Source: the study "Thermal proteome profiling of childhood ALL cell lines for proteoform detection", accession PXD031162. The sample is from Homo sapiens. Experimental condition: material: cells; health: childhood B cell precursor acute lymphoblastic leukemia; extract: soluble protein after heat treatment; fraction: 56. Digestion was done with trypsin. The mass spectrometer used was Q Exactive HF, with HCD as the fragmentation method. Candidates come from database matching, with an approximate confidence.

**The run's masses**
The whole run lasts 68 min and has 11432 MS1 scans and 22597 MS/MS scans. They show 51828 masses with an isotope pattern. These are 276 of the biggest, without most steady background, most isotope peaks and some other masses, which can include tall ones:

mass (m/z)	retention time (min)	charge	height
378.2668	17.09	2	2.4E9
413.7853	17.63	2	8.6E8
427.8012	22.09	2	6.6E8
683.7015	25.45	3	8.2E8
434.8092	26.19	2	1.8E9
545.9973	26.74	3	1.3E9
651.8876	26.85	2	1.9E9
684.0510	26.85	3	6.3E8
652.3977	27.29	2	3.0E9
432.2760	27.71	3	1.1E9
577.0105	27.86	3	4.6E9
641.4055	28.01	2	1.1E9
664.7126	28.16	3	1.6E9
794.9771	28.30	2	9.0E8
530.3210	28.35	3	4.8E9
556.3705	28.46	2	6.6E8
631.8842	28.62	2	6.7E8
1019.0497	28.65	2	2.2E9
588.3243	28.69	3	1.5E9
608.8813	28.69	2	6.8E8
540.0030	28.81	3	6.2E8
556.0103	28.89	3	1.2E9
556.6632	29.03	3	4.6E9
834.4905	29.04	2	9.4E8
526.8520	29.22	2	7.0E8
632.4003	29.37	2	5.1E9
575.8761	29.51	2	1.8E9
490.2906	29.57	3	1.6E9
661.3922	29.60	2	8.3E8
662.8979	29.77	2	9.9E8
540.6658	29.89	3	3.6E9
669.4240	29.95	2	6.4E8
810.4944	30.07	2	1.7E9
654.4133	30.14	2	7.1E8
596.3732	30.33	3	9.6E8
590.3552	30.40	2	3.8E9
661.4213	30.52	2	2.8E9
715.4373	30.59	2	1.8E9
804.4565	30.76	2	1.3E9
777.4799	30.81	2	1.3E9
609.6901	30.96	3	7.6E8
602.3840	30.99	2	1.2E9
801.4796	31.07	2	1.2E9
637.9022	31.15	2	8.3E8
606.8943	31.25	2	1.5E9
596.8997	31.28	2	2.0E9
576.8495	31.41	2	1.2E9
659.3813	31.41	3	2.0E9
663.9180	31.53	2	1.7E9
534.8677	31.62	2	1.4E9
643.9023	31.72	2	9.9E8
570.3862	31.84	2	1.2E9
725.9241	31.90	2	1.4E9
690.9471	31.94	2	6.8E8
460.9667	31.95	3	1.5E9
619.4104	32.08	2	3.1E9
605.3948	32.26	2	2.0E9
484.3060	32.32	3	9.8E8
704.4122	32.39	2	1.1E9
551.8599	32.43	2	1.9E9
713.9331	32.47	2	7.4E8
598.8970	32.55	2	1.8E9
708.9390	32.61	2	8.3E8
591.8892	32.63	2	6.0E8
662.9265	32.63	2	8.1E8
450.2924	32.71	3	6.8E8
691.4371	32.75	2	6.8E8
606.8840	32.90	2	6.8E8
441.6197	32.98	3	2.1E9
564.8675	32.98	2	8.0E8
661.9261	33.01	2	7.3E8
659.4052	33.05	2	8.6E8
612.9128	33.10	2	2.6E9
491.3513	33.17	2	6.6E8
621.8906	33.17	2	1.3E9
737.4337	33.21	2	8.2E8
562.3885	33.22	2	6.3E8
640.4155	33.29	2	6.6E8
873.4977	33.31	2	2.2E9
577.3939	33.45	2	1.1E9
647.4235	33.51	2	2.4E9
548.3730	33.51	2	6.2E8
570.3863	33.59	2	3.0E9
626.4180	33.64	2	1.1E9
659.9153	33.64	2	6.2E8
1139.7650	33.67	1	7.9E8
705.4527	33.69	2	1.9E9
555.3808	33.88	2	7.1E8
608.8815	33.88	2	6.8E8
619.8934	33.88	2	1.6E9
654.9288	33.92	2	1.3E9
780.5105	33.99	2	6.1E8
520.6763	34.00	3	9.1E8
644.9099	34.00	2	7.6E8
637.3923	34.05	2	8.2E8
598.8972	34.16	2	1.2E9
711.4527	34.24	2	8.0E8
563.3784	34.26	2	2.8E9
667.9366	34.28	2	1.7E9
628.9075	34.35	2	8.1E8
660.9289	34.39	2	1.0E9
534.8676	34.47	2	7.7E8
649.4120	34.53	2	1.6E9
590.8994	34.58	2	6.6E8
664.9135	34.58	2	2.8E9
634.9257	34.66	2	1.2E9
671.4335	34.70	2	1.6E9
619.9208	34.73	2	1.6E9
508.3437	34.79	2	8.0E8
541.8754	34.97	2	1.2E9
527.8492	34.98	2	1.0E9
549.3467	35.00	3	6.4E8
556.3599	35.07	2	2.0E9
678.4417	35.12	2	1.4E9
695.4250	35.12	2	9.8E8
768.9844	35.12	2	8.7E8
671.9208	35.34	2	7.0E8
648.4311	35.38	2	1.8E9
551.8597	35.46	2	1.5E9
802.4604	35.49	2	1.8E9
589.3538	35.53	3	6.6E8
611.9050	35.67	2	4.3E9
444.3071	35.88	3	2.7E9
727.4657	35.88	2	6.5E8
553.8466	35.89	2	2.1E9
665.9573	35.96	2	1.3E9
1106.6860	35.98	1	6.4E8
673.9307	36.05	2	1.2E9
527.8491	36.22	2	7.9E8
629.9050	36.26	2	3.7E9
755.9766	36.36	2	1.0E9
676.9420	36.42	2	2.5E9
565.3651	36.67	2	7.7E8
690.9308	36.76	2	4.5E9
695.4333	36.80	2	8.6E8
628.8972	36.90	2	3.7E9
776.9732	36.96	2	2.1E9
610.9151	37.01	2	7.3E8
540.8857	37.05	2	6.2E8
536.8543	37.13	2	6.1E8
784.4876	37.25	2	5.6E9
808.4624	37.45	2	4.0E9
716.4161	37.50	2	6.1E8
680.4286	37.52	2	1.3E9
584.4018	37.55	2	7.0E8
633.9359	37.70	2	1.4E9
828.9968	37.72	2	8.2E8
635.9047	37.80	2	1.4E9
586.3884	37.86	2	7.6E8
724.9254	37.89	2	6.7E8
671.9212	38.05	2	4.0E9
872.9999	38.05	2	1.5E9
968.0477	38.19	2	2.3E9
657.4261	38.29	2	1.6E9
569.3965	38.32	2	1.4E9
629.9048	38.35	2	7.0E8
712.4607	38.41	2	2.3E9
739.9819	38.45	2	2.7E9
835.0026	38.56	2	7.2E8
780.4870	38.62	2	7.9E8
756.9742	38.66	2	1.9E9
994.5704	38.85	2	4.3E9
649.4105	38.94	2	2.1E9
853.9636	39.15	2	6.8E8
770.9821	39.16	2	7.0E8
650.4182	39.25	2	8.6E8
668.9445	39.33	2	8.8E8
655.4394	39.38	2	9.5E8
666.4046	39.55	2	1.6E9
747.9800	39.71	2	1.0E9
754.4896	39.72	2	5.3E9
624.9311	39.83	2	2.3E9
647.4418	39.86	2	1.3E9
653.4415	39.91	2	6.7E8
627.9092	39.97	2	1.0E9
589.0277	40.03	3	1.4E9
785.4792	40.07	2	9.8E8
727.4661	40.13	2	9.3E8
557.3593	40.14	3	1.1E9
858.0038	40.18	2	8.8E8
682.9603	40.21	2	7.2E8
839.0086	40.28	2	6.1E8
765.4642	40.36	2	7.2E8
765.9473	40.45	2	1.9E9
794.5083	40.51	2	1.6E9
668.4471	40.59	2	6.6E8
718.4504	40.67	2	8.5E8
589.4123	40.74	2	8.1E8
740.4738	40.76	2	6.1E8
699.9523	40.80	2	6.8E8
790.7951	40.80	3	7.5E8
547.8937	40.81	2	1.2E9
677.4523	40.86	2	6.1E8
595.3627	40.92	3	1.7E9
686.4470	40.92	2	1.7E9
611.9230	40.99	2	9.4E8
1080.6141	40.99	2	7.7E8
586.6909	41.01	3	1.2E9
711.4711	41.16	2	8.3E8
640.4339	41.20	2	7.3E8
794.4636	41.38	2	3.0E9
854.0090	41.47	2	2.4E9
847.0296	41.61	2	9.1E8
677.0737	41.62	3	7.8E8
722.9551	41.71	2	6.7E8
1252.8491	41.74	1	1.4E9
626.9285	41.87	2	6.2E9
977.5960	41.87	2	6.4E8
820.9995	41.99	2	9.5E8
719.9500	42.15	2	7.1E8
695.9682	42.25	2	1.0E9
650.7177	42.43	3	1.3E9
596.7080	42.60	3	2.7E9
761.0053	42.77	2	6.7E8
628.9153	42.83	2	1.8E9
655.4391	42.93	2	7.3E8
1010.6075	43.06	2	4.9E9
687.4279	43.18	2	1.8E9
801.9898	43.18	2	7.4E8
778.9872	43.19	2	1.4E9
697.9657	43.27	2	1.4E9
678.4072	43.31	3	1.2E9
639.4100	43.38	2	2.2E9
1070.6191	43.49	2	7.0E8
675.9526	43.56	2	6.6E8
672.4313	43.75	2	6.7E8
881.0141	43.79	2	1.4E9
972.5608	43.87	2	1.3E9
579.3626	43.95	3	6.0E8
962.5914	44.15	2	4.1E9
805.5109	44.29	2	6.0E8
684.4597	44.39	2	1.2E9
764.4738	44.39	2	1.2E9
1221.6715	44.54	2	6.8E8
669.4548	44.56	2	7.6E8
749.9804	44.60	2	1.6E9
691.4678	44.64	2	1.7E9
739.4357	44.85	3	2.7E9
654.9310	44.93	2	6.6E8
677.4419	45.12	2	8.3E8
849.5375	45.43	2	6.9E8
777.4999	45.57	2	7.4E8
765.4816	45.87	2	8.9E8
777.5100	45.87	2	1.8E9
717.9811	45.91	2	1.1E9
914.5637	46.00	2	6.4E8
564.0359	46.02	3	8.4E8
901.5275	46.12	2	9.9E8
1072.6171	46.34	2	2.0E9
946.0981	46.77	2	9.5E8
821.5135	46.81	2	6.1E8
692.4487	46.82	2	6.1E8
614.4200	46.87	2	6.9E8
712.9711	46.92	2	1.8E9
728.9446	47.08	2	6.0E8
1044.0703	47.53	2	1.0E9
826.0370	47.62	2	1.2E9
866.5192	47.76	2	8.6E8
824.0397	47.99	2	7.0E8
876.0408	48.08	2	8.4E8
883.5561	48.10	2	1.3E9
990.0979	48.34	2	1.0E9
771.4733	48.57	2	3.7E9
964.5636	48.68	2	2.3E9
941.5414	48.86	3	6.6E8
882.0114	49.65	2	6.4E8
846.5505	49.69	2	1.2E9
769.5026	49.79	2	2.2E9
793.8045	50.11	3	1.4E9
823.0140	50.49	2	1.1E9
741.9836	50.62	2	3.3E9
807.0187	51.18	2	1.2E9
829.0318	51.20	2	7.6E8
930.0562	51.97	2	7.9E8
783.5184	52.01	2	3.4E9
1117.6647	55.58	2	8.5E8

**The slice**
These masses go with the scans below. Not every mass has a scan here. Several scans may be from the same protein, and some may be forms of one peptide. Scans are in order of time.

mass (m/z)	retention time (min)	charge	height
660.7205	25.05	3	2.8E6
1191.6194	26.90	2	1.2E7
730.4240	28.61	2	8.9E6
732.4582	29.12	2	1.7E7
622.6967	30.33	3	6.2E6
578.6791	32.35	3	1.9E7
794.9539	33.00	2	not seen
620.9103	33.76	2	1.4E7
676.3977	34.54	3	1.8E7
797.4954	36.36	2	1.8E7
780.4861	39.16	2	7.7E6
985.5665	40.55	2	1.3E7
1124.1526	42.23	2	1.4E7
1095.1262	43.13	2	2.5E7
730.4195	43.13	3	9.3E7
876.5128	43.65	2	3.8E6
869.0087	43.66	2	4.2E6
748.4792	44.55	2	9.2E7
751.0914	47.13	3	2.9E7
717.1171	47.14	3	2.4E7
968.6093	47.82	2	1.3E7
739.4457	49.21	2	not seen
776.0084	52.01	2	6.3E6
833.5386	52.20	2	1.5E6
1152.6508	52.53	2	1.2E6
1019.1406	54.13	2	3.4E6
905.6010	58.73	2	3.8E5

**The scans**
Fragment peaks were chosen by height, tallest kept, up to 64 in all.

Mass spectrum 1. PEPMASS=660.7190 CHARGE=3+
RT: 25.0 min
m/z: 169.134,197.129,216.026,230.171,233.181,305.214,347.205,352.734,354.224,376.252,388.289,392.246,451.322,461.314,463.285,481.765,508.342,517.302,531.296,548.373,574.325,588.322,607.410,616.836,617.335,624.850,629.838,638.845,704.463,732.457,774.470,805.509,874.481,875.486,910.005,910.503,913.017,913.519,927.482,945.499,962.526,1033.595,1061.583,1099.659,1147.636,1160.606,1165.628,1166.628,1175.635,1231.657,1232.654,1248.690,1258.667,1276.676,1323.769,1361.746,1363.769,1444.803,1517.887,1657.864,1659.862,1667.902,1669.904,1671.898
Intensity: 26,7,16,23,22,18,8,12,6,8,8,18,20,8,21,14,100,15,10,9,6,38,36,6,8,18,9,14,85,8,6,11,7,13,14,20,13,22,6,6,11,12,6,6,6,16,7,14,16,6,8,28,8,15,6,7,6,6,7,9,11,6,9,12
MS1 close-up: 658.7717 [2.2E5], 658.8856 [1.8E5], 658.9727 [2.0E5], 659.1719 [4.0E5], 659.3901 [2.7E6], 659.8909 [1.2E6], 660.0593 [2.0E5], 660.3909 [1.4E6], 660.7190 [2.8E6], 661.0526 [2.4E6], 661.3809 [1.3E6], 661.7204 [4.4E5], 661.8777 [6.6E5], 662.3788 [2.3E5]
Best candidate: [TMTpro]-RSPTESVNTPVGK[TMTpro]
Reliability: 99%
Next best: none found
Protein: MAP kinase-activating death domain protein (MADD, Q8WXG6)
Explained peaks: 451.322 y1, 508.342 y2, 607.410 y3, 704.463 y4, 352.734 y4(2+), 805.509 y5, 461.314 b1, 875.486 b5, 962.526 b6, 481.765 b6(2+), 1061.583 b7, 531.296 b7(2+), 1175.635 b8, 588.322 b8(2+), 1276.676 b9, 638.845 b9(2+), 945.499 b6-NH3, 1258.667 b9-H2O, 629.838 b9-H2O(2+), 1033.595 a7, 1147.636 a8, 1248.690 a9, 169.134 int. PV-CO, 197.129 int. PV, 305.214 cleaved tag

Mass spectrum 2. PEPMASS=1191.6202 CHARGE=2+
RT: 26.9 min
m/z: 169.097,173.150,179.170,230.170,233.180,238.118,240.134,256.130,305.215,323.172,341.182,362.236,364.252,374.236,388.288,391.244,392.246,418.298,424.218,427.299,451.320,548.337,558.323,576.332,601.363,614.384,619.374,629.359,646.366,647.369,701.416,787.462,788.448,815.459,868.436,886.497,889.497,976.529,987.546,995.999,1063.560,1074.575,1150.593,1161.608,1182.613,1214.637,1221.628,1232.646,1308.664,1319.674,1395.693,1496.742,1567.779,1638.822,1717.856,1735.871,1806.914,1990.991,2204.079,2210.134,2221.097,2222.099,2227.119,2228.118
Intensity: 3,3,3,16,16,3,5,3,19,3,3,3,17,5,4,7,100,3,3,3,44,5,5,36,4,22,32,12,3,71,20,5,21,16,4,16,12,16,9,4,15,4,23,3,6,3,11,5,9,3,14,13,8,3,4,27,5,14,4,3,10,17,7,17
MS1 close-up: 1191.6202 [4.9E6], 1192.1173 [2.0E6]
Best candidate: [TMTpro]-SPSAPAATSSASSSTSSYK[TMTpro]
Reliability: 99%
Next best: none found
Protein: Leucine-rich repeat-containing protein 41 (LRRC41, Q15345)
Explained peaks: 451.320 y1, 614.384 y2, 701.416 y3, 788.448 y4, 889.497 y5, 976.529 y6, 1063.560 y7, 1150.593 y8, 1221.628 y9, 1308.664 y10, 1395.693 y11, 1496.742 y12, 1567.779 y13, 1638.822 y14, 1735.871 y15, 868.436 y15(2+), 1806.914 y16, 1990.991 y18, 995.999 y18(2+), 392.246 b1, 576.332 b3, 647.369 b4, 815.459 b6, 886.497 b7, 987.546 b8, 1074.575 b9, 1161.608 b10, 1232.646 b11, 1319.674 b12, 1717.856 y15-H2O, 558.323 b3-H2O, 629.359 b4-H2O, 1214.637 b11-H2O, 364.252 a1, 548.337 a3, 619.374 a4, 787.462 a6, 1182.613 prec-H2O(2+), 169.097 int. AP, 238.118 int. PSA-H2O, 240.134 int. APA, 256.130 int. PSA, 341.182 int. PAAT, 424.218 int. PSAPA, 305.215 cleaved tag

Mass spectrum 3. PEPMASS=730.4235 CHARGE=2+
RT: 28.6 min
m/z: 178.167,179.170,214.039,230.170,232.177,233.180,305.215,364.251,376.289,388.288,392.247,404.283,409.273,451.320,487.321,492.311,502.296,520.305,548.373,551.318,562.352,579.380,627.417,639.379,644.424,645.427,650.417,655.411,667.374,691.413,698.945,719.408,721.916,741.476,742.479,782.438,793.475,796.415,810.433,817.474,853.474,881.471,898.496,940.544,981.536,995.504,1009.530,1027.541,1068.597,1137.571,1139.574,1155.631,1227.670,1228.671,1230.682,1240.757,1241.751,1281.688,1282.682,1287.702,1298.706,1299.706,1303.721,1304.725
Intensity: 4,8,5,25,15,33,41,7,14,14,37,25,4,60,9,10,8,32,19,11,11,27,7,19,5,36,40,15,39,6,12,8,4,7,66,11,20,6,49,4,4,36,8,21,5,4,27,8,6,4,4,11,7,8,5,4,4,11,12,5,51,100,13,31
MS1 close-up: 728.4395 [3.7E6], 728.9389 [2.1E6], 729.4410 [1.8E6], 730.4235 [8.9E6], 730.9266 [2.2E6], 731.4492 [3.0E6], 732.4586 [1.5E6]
Best candidate: [TMTpro]-SQFE[Methyl]AQK[TMTpro]
Reliability: 90%
Next best: none found
Protein: Isocitrate dehydrogenase [NADP] cytoplasmic (IDH1, O75874)
Explained peaks: 451.320 y1, 579.380 y2, 650.417 y3, 793.475 y4, 940.544 y5, 1068.597 y6, 392.247 b1, 520.305 b2, 667.374 b3, 810.433 b4, 881.471 b5, 1009.530 b6, 562.352 y2-NH3, 502.296 b2-H2O, 364.251 a1, 492.311 a2, 639.379 a3, 782.438 a4, 853.474 a5, 981.536 a6, 721.916 prec-NH3(2+), 305.215 cleaved tag

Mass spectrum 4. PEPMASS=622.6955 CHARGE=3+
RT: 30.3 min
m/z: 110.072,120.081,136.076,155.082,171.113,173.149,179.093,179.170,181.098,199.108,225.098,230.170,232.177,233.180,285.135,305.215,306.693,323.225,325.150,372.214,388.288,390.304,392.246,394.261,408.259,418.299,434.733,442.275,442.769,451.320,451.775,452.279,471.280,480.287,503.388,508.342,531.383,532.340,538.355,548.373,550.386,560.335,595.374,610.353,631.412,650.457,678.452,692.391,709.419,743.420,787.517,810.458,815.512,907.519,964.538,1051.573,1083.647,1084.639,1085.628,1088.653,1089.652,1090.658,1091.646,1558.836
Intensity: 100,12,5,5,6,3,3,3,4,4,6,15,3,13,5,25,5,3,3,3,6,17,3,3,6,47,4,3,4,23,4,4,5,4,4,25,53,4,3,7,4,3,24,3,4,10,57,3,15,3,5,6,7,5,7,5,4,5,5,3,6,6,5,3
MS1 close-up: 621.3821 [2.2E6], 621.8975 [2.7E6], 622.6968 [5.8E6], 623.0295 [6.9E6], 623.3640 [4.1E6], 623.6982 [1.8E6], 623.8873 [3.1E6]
Best candidate: [TMTpro]-IIFHSGPTNSGK[TMTpro]
Reliability: 99%
Next best: none found
Protein: ATP-dependent RNA helicase SUPV3L1, mitochondrial (SUPV3L1, Q8IYB8)
Explained peaks: 451.320 y1, 508.342 y2, 595.374 y3, 709.419 y4, 810.458 y5, 907.519 y6, 964.538 y7, 1051.573 y8, 418.299 b1, 531.383 b2, 678.452 b3, 815.512 b4, 408.259 b4(2+), 451.775 b5(2+), 480.287 b6(2+), 692.391 y4-NH3, 442.769 b5-H2O(2+), 471.280 b6-H2O(2+), 390.304 a1, 503.388 a2, 650.457 a3, 787.517 a4, 155.082 int. GP, 171.113 int. PT-CO, 181.098 int. PT-H2O, 199.108 int. PT, 225.098 int. HS, 285.135 int. FH, 110.072 immonium H, 120.081 immonium F, 305.215 cleaved tag, 452.279 b5(2+) M+1

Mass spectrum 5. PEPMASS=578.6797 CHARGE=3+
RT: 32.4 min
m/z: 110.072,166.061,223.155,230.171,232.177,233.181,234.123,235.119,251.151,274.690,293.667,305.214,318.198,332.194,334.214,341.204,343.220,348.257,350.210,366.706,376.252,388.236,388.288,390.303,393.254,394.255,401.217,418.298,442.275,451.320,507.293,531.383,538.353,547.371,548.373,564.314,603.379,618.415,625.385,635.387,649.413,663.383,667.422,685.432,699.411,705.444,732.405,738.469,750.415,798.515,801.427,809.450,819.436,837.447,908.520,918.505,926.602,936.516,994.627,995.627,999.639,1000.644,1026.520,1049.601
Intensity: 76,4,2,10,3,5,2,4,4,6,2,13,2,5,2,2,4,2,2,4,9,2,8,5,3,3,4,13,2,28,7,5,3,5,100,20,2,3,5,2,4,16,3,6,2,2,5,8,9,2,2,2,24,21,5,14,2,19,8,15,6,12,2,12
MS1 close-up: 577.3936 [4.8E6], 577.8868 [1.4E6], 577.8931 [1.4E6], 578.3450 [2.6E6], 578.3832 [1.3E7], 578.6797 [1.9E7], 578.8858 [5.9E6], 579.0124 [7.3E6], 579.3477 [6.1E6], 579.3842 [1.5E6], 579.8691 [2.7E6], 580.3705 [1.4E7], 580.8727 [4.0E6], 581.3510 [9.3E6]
Best candidate: [TMTpro]-AMGVSSVIHPK[TMTpro]
Reliability: 99%
Next best: none found
Protein: Oxygen-dependent coproporphyrinogen-III oxidase, mitochondrial (CPOX, P36551)
Explained peaks: 451.320 y1, 548.373 y2, 274.690 y2(2+), 685.432 y3, 343.220 y3(2+), 798.515 y4, 376.252 b1, 507.293 b2, 564.314 b3, 663.383 b4, 750.415 b5, 837.447 b6, 936.516 b7, 1049.601 b8, 667.422 y3-H2O, 732.405 b5-H2O, 819.436 b6-H2O, 918.505 b7-H2O, 348.257 a1, 635.387 a4, 809.450 a6, 908.520 a7, 223.155 int. IH-CO, 235.119 int. HP, 251.151 int. IH, 110.072 immonium H, 305.214 cleaved tag

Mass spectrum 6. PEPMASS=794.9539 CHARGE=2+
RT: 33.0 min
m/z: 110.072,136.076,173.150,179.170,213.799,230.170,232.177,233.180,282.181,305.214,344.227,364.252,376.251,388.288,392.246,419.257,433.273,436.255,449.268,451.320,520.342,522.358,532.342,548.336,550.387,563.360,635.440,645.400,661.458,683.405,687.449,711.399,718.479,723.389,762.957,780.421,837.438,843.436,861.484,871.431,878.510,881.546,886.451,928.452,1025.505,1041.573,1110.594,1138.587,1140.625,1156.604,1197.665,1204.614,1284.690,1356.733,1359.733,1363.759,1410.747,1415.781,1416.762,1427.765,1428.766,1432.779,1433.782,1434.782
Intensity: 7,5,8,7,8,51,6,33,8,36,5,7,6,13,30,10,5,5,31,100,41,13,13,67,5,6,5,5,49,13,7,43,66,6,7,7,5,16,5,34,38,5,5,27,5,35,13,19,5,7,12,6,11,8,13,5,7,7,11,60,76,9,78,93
Best candidate: [TMTpro]-SGVYC[Carbamidomethyl]GPLK[TMTpro]
Reliability: 99%
Next best: none found
Protein: ATP-dependent RNA helicase SUPV3L1, mitochondrial (SUPV3L1, Q8IYB8)
Explained peaks: 451.320 y1, 661.458 y3, 718.479 y4, 878.510 y5, 1041.573 y6, 1197.665 y8, 392.246 b1, 449.268 b2, 548.336 b3, 711.399 b4, 871.431 b5, 928.452 b6, 1025.505 b7, 1138.587 b8, 861.484 y5-NH3, 364.252 a1, 520.342 a3, 683.405 a4, 843.436 a5, 1110.594 a8, 136.076 immonium Y, 305.214 cleaved tag

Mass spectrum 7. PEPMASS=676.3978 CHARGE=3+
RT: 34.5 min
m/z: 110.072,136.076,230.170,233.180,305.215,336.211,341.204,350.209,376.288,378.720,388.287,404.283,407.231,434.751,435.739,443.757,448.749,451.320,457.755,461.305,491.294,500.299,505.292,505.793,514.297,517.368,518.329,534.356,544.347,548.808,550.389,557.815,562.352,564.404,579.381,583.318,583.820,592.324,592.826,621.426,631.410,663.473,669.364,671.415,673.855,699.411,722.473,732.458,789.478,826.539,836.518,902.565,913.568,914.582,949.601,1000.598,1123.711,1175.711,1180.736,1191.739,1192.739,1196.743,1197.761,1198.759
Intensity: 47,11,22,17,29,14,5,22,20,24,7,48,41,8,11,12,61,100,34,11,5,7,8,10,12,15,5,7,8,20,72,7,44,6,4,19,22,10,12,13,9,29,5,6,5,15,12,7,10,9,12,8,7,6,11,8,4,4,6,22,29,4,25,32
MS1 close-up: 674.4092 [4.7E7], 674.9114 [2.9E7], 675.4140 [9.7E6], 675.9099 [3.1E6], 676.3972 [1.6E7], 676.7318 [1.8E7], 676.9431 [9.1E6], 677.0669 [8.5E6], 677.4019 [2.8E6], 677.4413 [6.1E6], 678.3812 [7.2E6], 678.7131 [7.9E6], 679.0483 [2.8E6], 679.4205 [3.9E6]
Best candidate: [TMTpro]-VGTHGGTLSSYIVK[TMTpro]
Reliability: 99%
Next best: none found
Protein: WD repeat-containing protein 70 (WDR70, Q9NW82)
Explained peaks: 451.320 y1, 550.389 y2, 663.473 y3, 826.539 y4, 913.568 y5, 1000.598 y6, 404.283 b1, 461.305 b2, 562.352 b3, 699.411 b4, 350.209 b4(2+), 378.720 b5(2+), 407.231 b6(2+), 457.755 b7(2+), 514.297 b8(2+), 557.815 b9(2+), 544.347 b3-H2O, 341.204 b4-H2O(2+), 448.749 b7-H2O(2+), 505.292 b8-H2O(2+), 548.808 b9-H2O(2+), 592.324 b10-H2O(2+), 673.855 b11-H2O(2+), 376.288 a1, 534.356 a3, 671.415 a4, 110.072 immonium H, 136.076 immonium Y, 305.215 cleaved tag, 505.793 b8-H2O(2+) M+1, 592.826 b10-H2O(2+) M+1

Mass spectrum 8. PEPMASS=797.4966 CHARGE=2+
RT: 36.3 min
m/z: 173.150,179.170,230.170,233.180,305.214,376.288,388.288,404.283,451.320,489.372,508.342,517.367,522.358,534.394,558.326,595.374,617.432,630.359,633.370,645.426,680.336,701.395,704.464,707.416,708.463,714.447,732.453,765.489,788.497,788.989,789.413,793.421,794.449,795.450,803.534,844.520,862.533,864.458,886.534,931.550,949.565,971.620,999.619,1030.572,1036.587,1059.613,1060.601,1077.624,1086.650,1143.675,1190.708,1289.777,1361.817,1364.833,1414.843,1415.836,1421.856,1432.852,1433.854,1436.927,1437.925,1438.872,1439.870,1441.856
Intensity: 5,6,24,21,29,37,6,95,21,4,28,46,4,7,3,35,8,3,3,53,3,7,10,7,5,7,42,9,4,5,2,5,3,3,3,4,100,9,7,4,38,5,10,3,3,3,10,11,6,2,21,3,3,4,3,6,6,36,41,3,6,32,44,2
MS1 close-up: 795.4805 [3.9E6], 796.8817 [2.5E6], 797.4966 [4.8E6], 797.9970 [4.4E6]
Best candidate: [TMTpro]-VLQSPGLSGK[TMTpro]
Reliability: 99%
Next best: none found
Protein: Protein flightless-1 homolog (FLII, Q13045)
Explained peaks: 451.320 y1, 508.342 y2, 595.374 y3, 708.463 y4, 862.533 y6, 949.565 y7, 1077.624 y8, 1190.708 y9, 404.283 b1, 517.367 b2, 645.426 b3, 732.453 b4, 886.534 b6, 999.619 b7, 1086.650 b8, 1143.675 b9, 844.520 y6-H2O, 931.550 y7-H2O, 1059.613 y8-H2O, 1060.601 y8-NH3, 714.447 b4-H2O, 376.288 a1, 489.372 a2, 617.432 a3, 704.464 a4, 971.620 a7, 788.497 prec-H2O(2+), 788.989 prec-NH3(2+), 305.214 cleaved tag

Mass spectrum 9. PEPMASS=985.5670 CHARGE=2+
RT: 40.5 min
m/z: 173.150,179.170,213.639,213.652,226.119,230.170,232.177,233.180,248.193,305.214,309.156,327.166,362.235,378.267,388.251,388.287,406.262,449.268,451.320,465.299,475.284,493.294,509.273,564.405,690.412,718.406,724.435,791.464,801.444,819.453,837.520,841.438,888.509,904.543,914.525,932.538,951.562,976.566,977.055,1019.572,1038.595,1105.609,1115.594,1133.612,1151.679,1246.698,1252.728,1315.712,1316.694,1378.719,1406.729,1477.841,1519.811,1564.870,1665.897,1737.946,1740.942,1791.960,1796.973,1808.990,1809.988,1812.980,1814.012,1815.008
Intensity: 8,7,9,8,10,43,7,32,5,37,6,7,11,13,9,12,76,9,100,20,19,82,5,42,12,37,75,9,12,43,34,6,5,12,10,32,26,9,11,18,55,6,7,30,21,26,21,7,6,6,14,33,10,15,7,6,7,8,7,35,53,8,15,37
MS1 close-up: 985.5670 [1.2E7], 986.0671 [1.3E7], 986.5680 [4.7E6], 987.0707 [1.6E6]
Best candidate: [TMTpro]-TSPQTLSNLC[Carbamidomethyl]LK[TMTpro]
Reliability: 99%
Next best: none found
Protein: Protein argonaute-1 (AGO1, Q9UL18) (or a close relative)
Explained peaks: 451.320 y1, 564.405 y2, 724.435 y3, 837.520 y4, 951.562 y5, 1038.595 y6, 1151.679 y7, 1252.728 y8, 1477.841 y10, 1564.870 y11, 406.262 b1, 493.294 b2, 718.406 b4, 819.453 b5, 932.538 b6, 1019.572 b7, 1133.612 b8, 1246.698 b9, 1406.729 b10, 1519.811 b11, 475.284 b2-H2O, 801.444 b5-H2O, 914.525 b6-H2O, 1115.594 b8-H2O, 378.267 a1, 465.299 a2, 690.412 a4, 791.464 a5, 904.543 a6, 976.566 prec-H2O(2+), 977.055 prec-NH3(2+), 226.119 int. PQ, 309.156 int. PQT-H2O, 327.166 int. PQT, 305.214 cleaved tag

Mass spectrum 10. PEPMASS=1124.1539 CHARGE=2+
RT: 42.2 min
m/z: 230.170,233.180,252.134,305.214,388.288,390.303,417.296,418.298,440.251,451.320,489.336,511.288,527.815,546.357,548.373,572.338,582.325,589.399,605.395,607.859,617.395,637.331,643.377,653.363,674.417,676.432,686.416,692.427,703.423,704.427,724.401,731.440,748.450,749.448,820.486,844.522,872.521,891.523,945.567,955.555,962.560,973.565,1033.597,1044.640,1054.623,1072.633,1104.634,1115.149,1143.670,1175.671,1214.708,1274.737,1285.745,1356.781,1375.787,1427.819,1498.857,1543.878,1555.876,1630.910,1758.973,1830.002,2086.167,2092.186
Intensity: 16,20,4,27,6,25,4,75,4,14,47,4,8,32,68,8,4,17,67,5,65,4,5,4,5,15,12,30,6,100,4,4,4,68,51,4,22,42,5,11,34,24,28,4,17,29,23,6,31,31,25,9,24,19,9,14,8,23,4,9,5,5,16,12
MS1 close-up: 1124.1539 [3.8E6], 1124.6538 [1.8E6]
Best candidate: [TMTpro]-LAGASPATVAAAAAAGSGPK[TMTpro]
Reliability: 99%
Next best: none found
Protein: Protein flightless-1 homolog (FLII, Q13045)
Explained peaks: 451.320 y1, 548.373 y2, 605.395 y3, 692.427 y4, 749.448 y5, 820.486 y6, 891.523 y7, 962.560 y8, 1033.597 y9, 1104.634 y10, 1175.671 y11, 1274.737 y12, 1375.787 y13, 1543.878 y15, 1630.910 y16, 1758.973 y18, 1830.002 y19, 418.298 b1, 489.336 b2, 546.357 b3, 617.395 b4, 704.427 b5, 872.521 b7, 973.565 b8, 1072.633 b9, 1143.670 b10, 1214.708 b11, 1285.745 b12, 1356.781 b13, 1427.819 b14, 1498.857 b15, 1555.876 b16, 674.417 y4-H2O, 731.440 y5-H2O, 686.416 b5-H2O, 955.555 b8-H2O, 1054.623 b9-H2O, 390.303 a1, 589.399 a4, 676.432 a5, 844.522 a7, 945.567 a8, 1044.640 a9, 1115.149 prec-H2O(2+), 440.251 int. PATVA, 511.288 int. PATVAA, 305.214 cleaved tag

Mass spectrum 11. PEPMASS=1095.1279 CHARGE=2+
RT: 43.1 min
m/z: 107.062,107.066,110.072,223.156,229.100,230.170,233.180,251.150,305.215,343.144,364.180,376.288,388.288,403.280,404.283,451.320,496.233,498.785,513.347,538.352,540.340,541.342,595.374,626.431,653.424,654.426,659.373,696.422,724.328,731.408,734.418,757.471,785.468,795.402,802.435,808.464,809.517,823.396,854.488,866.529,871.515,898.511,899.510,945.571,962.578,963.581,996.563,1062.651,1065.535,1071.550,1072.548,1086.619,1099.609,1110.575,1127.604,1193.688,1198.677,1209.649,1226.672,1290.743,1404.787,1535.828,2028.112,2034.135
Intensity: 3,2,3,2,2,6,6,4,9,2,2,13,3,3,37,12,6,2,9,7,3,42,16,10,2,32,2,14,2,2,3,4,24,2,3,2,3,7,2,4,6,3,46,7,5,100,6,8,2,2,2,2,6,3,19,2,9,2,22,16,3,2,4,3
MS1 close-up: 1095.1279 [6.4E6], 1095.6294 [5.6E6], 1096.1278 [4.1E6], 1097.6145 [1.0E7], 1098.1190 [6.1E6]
Best candidate: [TMTpro]-VHLMNPMVPGLTGSK[TMTpro]
Reliability: 99%
Next best: none found
Protein: Tyrosine--tRNA ligase, cytoplasmic (YARS1, P54577)
Explained peaks: 451.320 y1, 538.352 y2, 595.374 y3, 696.422 y4, 866.529 y6, 963.581 y7, 1062.651 y8, 1193.688 y9, 1290.743 y10, 1404.787 y11, 1535.828 y12, 404.283 b1, 541.342 b2, 654.426 b3, 785.468 b4, 899.510 b5, 996.563 b6, 1127.604 b7, 1226.672 b8, 945.571 y7-H2O, 1110.575 b7-NH3, 1209.649 b8-NH3, 376.288 a1, 513.347 a2, 626.431 a3, 757.471 a4, 871.515 a5, 1099.609 a7, 1198.677 a8, 1086.619 prec-NH3(2+), 223.156 int. HL-CO, 229.100 int. PM, 251.150 int. HL, 343.144 int. MNP, 496.233 int. HLMN, 110.072 immonium H, 305.215 cleaved tag

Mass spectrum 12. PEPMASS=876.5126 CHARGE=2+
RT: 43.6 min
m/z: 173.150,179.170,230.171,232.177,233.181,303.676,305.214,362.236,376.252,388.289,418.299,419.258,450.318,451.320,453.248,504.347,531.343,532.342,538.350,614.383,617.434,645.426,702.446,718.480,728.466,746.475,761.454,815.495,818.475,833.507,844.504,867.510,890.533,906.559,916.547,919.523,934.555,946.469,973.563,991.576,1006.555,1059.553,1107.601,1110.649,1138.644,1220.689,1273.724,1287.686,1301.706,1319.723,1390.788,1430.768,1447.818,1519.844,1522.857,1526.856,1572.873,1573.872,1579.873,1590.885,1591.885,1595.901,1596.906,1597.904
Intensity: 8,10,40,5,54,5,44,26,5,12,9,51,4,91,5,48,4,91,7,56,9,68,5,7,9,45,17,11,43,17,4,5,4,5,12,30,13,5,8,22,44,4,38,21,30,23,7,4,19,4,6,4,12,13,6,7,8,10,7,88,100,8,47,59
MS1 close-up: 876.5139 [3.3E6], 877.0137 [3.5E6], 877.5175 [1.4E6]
Best candidate: [TMTpro]-GGILTSTGFYK[TMTpro]
Reliability: 99%
Next best: none found
Protein: AT-rich interactive domain-containing protein 2 (ARID2, Q68CP9)
Explained peaks: 451.320 y1, 614.383 y2, 761.454 y3, 818.475 y4, 919.523 y5, 1006.555 y6, 1107.601 y7, 1220.689 y8, 1390.788 y10, 362.236 b1, 419.258 b2, 532.342 b3, 645.426 b4, 746.475 b5, 833.507 b6, 934.555 b7, 991.576 b8, 1138.644 b9, 1301.706 b10, 728.466 b5-H2O, 815.495 b6-H2O, 916.547 b7-H2O, 973.563 b8-H2O, 504.347 a3, 617.434 a4, 718.480 a5, 906.559 a7, 1110.649 a9, 867.510 prec-H2O(2+), 305.214 cleaved tag

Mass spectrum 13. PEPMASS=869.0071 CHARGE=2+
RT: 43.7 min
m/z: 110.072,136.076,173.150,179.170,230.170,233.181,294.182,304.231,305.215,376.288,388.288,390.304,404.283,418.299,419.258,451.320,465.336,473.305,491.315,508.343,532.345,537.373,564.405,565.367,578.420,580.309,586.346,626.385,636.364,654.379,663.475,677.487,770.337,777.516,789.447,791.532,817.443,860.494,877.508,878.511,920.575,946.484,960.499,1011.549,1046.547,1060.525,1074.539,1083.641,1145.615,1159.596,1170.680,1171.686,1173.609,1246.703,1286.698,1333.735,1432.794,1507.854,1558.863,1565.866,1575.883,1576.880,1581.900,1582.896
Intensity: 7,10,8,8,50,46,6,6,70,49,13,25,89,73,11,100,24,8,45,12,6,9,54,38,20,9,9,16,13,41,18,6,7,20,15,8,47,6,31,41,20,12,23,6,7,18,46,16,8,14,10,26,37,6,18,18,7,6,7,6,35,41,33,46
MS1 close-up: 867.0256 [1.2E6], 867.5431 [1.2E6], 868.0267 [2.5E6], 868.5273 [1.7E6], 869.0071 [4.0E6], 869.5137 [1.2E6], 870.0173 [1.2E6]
Best candidate: [TMTpro]-VSYYE[Methyl]NVIK[TMTpro]
Reliability: 90%
Next best: none found
Protein: Tyrosine--tRNA ligase, cytoplasmic (YARS1, P54577)
Explained peaks: 451.320 y1, 564.405 y2, 663.475 y3, 777.516 y4, 920.575 y5, 1083.641 y6, 1246.703 y7, 1333.735 y8, 404.283 b1, 491.315 b2, 654.379 b3, 817.443 b4, 960.499 b5, 1074.539 b6, 1173.609 b7, 1286.698 b8, 473.305 b2-H2O, 636.364 b3-H2O, 376.288 a1, 626.385 a3, 789.447 a4, 1046.547 a6, 1145.615 a7, 860.494 prec-NH3(2+), 136.076 immonium Y, 305.215 cleaved tag

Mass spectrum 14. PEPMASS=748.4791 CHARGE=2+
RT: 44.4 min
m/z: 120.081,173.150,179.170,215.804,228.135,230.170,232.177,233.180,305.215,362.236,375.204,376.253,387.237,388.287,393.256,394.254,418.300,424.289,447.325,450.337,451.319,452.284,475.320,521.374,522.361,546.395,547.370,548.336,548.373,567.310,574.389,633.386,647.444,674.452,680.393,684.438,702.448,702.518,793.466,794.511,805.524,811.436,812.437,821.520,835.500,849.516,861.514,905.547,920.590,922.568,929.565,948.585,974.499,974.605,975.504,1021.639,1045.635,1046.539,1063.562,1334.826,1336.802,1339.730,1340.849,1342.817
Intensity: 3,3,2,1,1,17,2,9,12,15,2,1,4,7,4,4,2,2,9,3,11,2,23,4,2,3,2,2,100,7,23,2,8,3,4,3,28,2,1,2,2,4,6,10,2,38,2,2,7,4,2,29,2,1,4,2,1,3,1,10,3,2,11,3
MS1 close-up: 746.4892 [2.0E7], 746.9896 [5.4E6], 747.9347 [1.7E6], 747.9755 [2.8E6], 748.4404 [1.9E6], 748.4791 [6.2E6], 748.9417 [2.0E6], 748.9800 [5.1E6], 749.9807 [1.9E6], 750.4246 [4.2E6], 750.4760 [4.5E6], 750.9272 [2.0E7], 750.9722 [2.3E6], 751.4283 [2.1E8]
Best candidate: [TMTpro]-GLVQFVPK[TMTpro]
Reliability: 99%
Next best: none found
Protein: Tyrosine--tRNA ligase, cytoplasmic (YARS1, P54577)
Explained peaks: 451.319 y1, 548.373 y2, 647.444 y3, 794.511 y4, 922.568 y5, 1021.639 y6, 362.236 b1, 475.320 b2, 574.389 b3, 702.448 b4, 849.516 b5, 948.585 b6, 1045.635 b7, 905.547 y5-NH3, 684.438 b4-H2O, 447.325 a2, 546.395 a3, 674.452 a4, 821.520 a5, 920.590 a6, 228.135 int. VQ, 375.204 int. VQF, 120.081 immonium F, 305.215 cleaved tag

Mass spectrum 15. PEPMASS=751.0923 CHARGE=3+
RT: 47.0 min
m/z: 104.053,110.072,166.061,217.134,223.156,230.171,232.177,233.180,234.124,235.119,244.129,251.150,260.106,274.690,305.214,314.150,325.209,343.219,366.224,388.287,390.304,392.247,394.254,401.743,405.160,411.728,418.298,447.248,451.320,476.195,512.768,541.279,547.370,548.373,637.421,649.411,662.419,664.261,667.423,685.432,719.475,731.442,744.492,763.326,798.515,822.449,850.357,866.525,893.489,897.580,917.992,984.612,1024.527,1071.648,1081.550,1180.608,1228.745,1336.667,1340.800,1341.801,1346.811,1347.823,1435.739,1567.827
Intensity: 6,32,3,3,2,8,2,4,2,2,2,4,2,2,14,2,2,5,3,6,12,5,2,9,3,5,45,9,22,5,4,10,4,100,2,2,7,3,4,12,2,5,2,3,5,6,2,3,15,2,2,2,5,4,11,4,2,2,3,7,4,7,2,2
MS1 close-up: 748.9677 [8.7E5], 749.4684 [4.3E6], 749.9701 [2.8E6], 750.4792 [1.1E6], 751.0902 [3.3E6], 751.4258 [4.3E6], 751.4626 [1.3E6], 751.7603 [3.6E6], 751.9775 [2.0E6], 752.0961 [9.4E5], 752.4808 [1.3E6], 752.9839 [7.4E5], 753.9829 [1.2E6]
Against scan 5, this peptide measures about 517.24 Da heavier. Recurring here: that scan's y1, y2, y2(2+), y3, y3(2+) and y4. Moved by the same mass: scan 5's b1 to 893.489 (b5 here), b2 to 1024.527 (b6 here), b3 to 1081.550 (b7 here), b4 to 1180.608 (b8 here).
Best candidate: [TMTpro]-LPFC[Carbamidomethyl]AMGVSSVIHPK[TMTpro]
Reliability: 99%
Next best: none found
Protein: Oxygen-dependent coproporphyrinogen-III oxidase, mitochondrial (CPOX, P36551)
Explained peaks: 451.320 y1, 548.373 y2, 274.690 y2(2+), 685.432 y3, 343.219 y3(2+), 798.515 y4, 897.580 y5, 984.612 y6, 1071.648 y7, 418.298 b1, 662.419 b3, 822.449 b4, 893.489 b5, 1024.527 b6, 1081.550 b7, 1180.608 b8, 667.423 y3-H2O, 1336.667 b10-H2O, 1435.739 b11-H2O, 390.304 a1, 223.156 int. IH-CO, 235.119 int. HP, 244.129 int. GVS, 251.150 int. IH, 260.106 int. AMG, 405.160 int. PFC[Carbamidomethyl], 476.195 int. PFC[Carbamidomethyl]A, 664.261 int. PFC[Carbamidomethyl]AMG, 104.053 immonium M, 110.072 immonium H, 305.214 cleaved tag

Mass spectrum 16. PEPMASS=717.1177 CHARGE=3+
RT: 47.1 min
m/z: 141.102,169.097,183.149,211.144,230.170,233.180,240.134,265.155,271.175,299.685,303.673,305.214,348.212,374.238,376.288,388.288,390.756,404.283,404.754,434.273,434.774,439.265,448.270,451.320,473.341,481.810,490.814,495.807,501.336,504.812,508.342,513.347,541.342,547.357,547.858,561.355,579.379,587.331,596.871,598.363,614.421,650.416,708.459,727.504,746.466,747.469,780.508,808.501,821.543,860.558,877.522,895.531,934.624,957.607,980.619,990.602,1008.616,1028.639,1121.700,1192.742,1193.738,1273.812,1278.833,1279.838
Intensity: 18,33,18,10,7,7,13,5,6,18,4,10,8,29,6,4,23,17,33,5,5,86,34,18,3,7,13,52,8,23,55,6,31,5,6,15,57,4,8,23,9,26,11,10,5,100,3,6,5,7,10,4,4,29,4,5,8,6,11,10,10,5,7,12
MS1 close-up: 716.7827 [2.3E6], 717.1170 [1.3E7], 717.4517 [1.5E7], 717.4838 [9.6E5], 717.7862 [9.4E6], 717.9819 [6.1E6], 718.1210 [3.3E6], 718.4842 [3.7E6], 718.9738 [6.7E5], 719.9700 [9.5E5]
Best candidate: [TMTpro]-VHGPLSLLAPLPAAGK[TMTpro]
Reliability: 99%
Next best: none found
Protein: Zinc finger protein 579 (ZNF579, Q8NAF0)
Explained peaks: 451.320 y1, 508.342 y2, 579.379 y3, 650.416 y4, 747.469 y5, 374.238 y5(2+), 860.558 y6, 957.607 y7, 1028.639 y8, 404.283 b1, 541.342 b2, 271.175 b2(2+), 598.363 b3, 299.685 b3(2+), 348.212 b4(2+), 808.501 b5, 404.754 b5(2+), 895.531 b6, 448.270 b6(2+), 1008.616 b7, 504.812 b7(2+), 1121.700 b8, 561.355 b8(2+), 1192.742 b9, 596.871 b9(2+), 877.522 b6-H2O, 439.265 b6-H2O(2+), 990.602 b7-H2O, 495.807 b7-H2O(2+), 376.288 a1, 513.347 a2, 780.508 a5, 980.619 a7, 141.102 int. AP-CO, 169.097 int. AP, 183.149 int. PL-CO, 211.144 int. PL, 240.134 int. PAA, 305.214 cleaved tag, 1193.738 b9 M+1

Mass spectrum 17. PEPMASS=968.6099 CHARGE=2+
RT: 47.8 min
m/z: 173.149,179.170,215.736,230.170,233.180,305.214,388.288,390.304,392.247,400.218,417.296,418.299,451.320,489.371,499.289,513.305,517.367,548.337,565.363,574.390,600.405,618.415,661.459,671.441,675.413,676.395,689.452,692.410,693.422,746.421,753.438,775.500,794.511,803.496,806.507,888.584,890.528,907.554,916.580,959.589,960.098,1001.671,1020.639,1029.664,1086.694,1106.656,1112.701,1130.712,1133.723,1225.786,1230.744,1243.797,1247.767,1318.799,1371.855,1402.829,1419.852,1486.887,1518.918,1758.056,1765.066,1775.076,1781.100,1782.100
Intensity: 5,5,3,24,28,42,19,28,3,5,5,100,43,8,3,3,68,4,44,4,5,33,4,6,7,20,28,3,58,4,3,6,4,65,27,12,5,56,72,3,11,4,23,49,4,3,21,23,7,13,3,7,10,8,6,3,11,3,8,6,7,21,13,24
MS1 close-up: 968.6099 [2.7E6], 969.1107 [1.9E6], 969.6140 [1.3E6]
Best candidate: [TMTpro]-LVTANLITIQNK[TMTpro]
Reliability: 99%
Next best: none found
Protein: Arsenite methyltransferase (AS3MT, Q9HBK9)
Explained peaks: 451.320 y1, 565.363 y2, 693.422 y3, 806.507 y4, 907.554 y5, 1020.639 y6, 1133.723 y7, 1247.767 y8, 1318.799 y9, 1419.852 y10, 1518.918 y11, 418.299 b1, 517.367 b2, 618.415 b3, 689.452 b4, 803.496 b5, 916.580 b6, 1029.664 b7, 1130.712 b8, 1243.797 b9, 1371.855 b10, 548.337 y2-NH3, 675.413 y3-H2O, 676.395 y3-NH3, 890.528 y5-NH3, 1230.744 y8-NH3, 1402.829 y10-NH3, 600.405 b3-H2O, 671.441 b4-H2O, 1112.701 b8-H2O, 1225.786 b9-H2O, 390.304 a1, 489.371 a2, 661.459 a4, 775.500 a5, 888.584 a6, 1001.671 a7, 960.098 prec-NH3(2+), 400.218 int. TANL, 305.214 cleaved tag

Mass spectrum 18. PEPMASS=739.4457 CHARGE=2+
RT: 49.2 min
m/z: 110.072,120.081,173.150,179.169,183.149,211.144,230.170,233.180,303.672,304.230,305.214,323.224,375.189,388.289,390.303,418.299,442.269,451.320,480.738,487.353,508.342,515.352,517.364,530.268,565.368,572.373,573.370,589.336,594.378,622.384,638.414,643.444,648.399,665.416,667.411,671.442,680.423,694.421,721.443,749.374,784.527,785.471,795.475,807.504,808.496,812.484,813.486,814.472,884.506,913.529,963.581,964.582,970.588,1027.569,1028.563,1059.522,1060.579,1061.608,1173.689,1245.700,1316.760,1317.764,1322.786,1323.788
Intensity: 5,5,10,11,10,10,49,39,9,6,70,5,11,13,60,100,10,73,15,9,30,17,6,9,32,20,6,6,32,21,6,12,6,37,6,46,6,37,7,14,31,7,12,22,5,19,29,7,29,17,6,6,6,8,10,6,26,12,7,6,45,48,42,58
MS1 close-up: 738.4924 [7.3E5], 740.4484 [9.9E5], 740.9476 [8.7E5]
Best candidate: [TMTpro]-IFTFAE[Methyl]K[TMTpro]
Reliability: 90%
Next best: none found
Protein: Tyrosine--tRNA ligase, cytoplasmic (YARS1, P54577)
Explained peaks: 451.320 y1, 594.378 y2, 665.416 y3, 812.484 y4, 913.529 y5, 418.299 b1, 565.368 b2, 813.486 b4, 1027.569 b6, 648.399 b3-H2O, 795.475 b4-H2O, 390.303 a1, 638.414 a3, 120.081 immonium F, 305.214 cleaved tag

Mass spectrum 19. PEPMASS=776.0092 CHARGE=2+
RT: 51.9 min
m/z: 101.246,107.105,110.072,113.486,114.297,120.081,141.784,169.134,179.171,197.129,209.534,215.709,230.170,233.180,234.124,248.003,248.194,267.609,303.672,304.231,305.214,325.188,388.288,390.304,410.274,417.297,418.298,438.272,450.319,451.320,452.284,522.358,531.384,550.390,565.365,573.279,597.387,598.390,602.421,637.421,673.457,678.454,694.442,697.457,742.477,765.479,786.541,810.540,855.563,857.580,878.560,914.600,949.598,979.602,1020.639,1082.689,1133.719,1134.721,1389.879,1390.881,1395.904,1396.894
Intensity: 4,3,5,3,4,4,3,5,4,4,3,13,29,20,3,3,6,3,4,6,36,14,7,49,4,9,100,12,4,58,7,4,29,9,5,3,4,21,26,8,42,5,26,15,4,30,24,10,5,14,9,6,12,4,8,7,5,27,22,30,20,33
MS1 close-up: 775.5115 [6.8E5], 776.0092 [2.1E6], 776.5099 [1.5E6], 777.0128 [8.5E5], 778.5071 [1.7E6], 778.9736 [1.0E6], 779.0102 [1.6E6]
Best candidate: [TMTpro]-ILAAIAGSVK[TMTpro]
Reliability: 99%
Next best: none found
Protein: 2-5A-dependent ribonuclease (RNASEL, Q05823)
Explained peaks: 451.320 y1, 550.390 y2, 637.421 y3, 694.442 y4, 765.479 y5, 878.560 y6, 949.598 y7, 1020.639 y8, 1133.719 y9, 418.298 b1, 531.384 b2, 602.421 b3, 673.457 b4, 786.541 b5, 857.580 b6, 914.600 b7, 1082.689 b9-H2O, 390.304 a1, 305.214 cleaved tag

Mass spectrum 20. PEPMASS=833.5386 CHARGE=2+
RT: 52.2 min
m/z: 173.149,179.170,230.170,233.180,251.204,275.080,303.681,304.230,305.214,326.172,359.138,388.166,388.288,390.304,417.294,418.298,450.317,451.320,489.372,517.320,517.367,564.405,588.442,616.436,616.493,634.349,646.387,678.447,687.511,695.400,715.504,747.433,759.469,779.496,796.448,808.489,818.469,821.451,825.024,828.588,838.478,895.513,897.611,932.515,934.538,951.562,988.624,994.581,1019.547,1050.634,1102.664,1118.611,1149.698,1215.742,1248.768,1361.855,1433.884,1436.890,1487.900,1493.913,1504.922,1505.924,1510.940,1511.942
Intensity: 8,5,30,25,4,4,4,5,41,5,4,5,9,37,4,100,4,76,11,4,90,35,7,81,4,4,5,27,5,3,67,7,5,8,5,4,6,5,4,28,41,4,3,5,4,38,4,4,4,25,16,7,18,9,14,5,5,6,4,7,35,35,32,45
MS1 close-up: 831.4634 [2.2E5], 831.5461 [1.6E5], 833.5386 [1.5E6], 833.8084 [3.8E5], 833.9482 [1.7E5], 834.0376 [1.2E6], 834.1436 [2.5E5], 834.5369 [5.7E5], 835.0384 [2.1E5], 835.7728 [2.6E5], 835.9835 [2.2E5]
Best candidate: [TMTpro]-LVVVLC[Carbamidomethyl]NLK[TMTpro]
Reliability: 90%
Next best: none found
Protein: Tyrosine--tRNA ligase, cytoplasmic (YARS1, P54577)
Explained peaks: 451.320 y1, 564.405 y2, 678.447 y3, 838.478 y4, 951.562 y5, 1050.634 y6, 1149.698 y7, 1248.768 y8, 418.298 b1, 517.367 b2, 616.436 b3, 715.504 b4, 828.588 b5, 988.624 b6, 1102.664 b7, 1215.742 b8, 821.451 y4-NH3, 934.538 y5-NH3, 390.304 a1, 489.372 a2, 588.442 a3, 687.511 a4, 825.024 prec-NH3(2+), 275.080 int. C[Carbamidomethyl]N, 388.166 int. LC[Carbamidomethyl]N, 305.214 cleaved tag

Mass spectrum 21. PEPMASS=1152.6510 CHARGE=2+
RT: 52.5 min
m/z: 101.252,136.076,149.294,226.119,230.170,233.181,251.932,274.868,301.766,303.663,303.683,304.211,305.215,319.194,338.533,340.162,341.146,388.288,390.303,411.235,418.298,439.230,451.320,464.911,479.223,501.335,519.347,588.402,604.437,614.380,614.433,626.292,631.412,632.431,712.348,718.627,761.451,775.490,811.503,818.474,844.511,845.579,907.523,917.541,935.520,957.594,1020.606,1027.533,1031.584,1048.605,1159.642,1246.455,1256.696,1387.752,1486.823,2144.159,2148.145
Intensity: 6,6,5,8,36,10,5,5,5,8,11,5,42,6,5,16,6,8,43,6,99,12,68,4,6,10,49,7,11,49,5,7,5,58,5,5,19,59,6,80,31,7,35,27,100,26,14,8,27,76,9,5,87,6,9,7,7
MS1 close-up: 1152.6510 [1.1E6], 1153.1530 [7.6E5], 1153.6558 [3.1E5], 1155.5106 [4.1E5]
Best candidate: [TMTpro]-ITLE[Methyl]C[Carbamidomethyl]LPQNVGFYK[TMTpro]
Reliability: 90%
Next best: none found
Protein: Glucosamine 6-phosphate N-acetyltransferase (GNPNAT1, Q96EK6)
Explained peaks: 451.320 y1, 614.380 y2, 761.451 y3, 818.474 y4, 917.541 y5, 1031.584 y6, 1159.642 y7, 1256.696 y8, 418.298 b1, 519.347 b2, 632.431 b3, 775.490 b4, 935.520 b5, 1048.605 b6, 1387.752 b9, 1486.823 b10, 501.335 b2-H2O, 390.303 a1, 604.437 a3, 907.523 a5, 1020.606 a6, 226.119 int. PQ, 340.162 int. PQN, 439.230 int. PQNV, 136.076 immonium Y, 305.215 cleaved tag

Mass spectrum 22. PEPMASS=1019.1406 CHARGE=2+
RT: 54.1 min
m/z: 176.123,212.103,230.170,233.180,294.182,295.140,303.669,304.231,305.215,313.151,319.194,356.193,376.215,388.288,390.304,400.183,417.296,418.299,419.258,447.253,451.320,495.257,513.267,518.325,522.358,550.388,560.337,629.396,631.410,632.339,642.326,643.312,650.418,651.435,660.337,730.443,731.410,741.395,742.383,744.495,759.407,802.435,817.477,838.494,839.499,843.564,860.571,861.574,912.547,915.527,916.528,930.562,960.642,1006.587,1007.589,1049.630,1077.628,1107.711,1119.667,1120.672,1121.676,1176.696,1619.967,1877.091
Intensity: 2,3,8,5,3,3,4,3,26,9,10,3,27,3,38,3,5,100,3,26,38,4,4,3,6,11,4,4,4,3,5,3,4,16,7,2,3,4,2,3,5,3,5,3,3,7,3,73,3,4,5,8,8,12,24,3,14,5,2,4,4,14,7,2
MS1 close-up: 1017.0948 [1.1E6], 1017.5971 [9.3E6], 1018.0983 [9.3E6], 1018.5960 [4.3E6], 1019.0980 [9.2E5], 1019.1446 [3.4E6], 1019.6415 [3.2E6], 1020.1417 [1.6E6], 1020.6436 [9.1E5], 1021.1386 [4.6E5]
Best candidate: [TMTpro]-IPNTSLFVPLTVK[TMTpro]
Reliability: 90%
Next best: none found
Protein: ATP-dependent RNA helicase SUPV3L1, mitochondrial (SUPV3L1, Q8IYB8)
Explained peaks: 451.320 y1, 550.388 y2, 651.435 y3, 861.574 y5, 960.642 y6, 1107.711 y7, 1619.967 y12, 418.299 b1, 629.396 b3, 730.443 b4, 817.477 b5, 930.562 b6, 1077.628 b7, 1176.696 b8, 843.564 y5-H2O, 912.547 b6-H2O, 390.304 a1, 1049.630 a7, 212.103 int. PN, 295.140 int. PNT-H2O, 313.151 int. PNT, 400.183 int. PNTS, 513.267 int. PNTSL, 660.337 int. PNTSLF, 305.215 cleaved tag

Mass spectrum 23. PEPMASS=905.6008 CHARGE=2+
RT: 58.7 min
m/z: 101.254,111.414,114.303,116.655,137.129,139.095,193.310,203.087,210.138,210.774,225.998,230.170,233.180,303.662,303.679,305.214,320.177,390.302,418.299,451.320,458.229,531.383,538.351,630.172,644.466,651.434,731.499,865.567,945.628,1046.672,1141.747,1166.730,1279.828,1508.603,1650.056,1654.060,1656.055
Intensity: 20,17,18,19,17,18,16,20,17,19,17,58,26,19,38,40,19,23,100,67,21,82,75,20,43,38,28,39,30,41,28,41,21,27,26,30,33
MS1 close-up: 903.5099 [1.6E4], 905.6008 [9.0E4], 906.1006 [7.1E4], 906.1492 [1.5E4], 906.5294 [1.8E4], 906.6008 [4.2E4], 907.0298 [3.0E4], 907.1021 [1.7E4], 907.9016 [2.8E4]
Best candidate: [TMTpro]-LLLSTLTLLSK[TMTpro]
Reliability: 99%
Next best: none found
Protein: Glucosamine 6-phosphate N-acetyltransferase (GNPNAT1, Q96EK6)
Explained peaks: 451.320 y1, 538.351 y2, 651.434 y3, 865.567 y5, 1166.730 y8, 418.299 b1, 531.383 b2, 644.466 b3, 731.499 b4, 945.628 b6, 1046.672 b7, 1141.747 b8-H2O, 390.302 a1, 305.214 cleaved tag

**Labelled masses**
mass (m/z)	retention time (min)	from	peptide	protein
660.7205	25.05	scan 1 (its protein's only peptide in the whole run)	[TMTpro]-RSPTESVNTPVGK[TMTpro]	MADD (rests on one peptide)
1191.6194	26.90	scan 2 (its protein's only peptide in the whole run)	[TMTpro]-SPSAPAATSSASSSTSSYK[TMTpro]	LRRC41 (rests on one peptide)
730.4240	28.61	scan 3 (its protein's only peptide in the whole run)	[TMTpro]-SQFE[Methyl]AQK[TMTpro]	IDH1 (rests on one peptide)
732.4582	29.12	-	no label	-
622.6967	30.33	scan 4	[TMTpro]-IIFHSGPTNSGK[TMTpro]	SUPV3L1
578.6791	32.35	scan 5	[TMTpro]-AMGVSSVIHPK[TMTpro]	CPOX
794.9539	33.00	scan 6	[TMTpro]-SGVYC[Carbamidomethyl]GPLK[TMTpro]	SUPV3L1
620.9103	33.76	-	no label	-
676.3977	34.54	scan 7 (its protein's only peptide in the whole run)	[TMTpro]-VGTHGGTLSSYIVK[TMTpro]	WDR70 (rests on one peptide)
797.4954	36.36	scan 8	[TMTpro]-VLQSPGLSGK[TMTpro]	FLII
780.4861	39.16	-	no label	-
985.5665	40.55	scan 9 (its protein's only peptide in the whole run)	[TMTpro]-TSPQTLSNLC[Carbamidomethyl]LK[TMTpro]	AGO1 (or a close relative) (rests on one peptide)
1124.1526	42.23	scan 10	[TMTpro]-LAGASPATVAAAAAAGSGPK[TMTpro]	FLII
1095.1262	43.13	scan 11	[TMTpro]-VHLMNPMVPGLTGSK[TMTpro]	YARS1
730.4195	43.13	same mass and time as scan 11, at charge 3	[TMTpro]-VHLMNPMVPGLTGSK[TMTpro]	YARS1
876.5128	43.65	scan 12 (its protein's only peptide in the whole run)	[TMTpro]-GGILTSTGFYK[TMTpro]	ARID2 (rests on one peptide)
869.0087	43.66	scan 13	[TMTpro]-VSYYE[Methyl]NVIK[TMTpro]	YARS1
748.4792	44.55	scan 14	[TMTpro]-GLVQFVPK[TMTpro]	YARS1
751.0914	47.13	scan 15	[TMTpro]-LPFC[Carbamidomethyl]AMGVSSVIHPK[TMTpro]	CPOX
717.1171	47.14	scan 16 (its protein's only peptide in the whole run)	[TMTpro]-VHGPLSLLAPLPAAGK[TMTpro]	ZNF579 (rests on one peptide)
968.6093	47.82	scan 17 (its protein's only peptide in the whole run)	[TMTpro]-LVTANLITIQNK[TMTpro]	AS3MT (rests on one peptide)
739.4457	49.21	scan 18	[TMTpro]-IFTFAE[Methyl]K[TMTpro]	YARS1
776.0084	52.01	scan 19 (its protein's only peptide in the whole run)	[TMTpro]-ILAAIAGSVK[TMTpro]	RNASEL (rests on one peptide)
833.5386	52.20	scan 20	[TMTpro]-LVVVLC[Carbamidomethyl]NLK[TMTpro]	YARS1
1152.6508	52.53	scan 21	[TMTpro]-ITLE[Methyl]C[Carbamidomethyl]LPQNVGFYK[TMTpro]	GNPNAT1
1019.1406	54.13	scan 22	[TMTpro]-IPNTSLFVPLTVK[TMTpro]	SUPV3L1
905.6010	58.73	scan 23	[TMTpro]-LLLSTLTLLSK[TMTpro]	GNPNAT1

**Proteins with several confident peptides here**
- Scans 4, 6 and 22: 3 peptides of ATP-dependent RNA helicase SUPV3L1, mitochondrial (SUPV3L1, Q8IYB8). These scans cover residues 58-70, 202-213 and 226-234 of its 786 residues.
- Scans 5 and 15: 2 peptides of Oxygen-dependent coproporphyrinogen-III oxidase, mitochondrial (CPOX, P36551). These scans cover residues 236-250 of its 454 residues.
- Scans 8 and 10: 2 peptides of Protein flightless-1 homolog (FLII, Q13045). These scans cover residues 402-421 and 853-862 of its 1269 residues.
- Scans 11, 13, 14, 18 and 20: 5 peptides of Tyrosine--tRNA ligase, cytoplasmic (YARS1, P54577). These scans cover residues 94-102, 191-197, 208-222, 405-412 and 419-427 of its 528 residues.
- Scans 21 and 23: 2 peptides of Glucosamine 6-phosphate N-acetyltransferase (GNPNAT1, Q96EK6). These scans cover residues 136-146 and 153-166 of its 184 residues.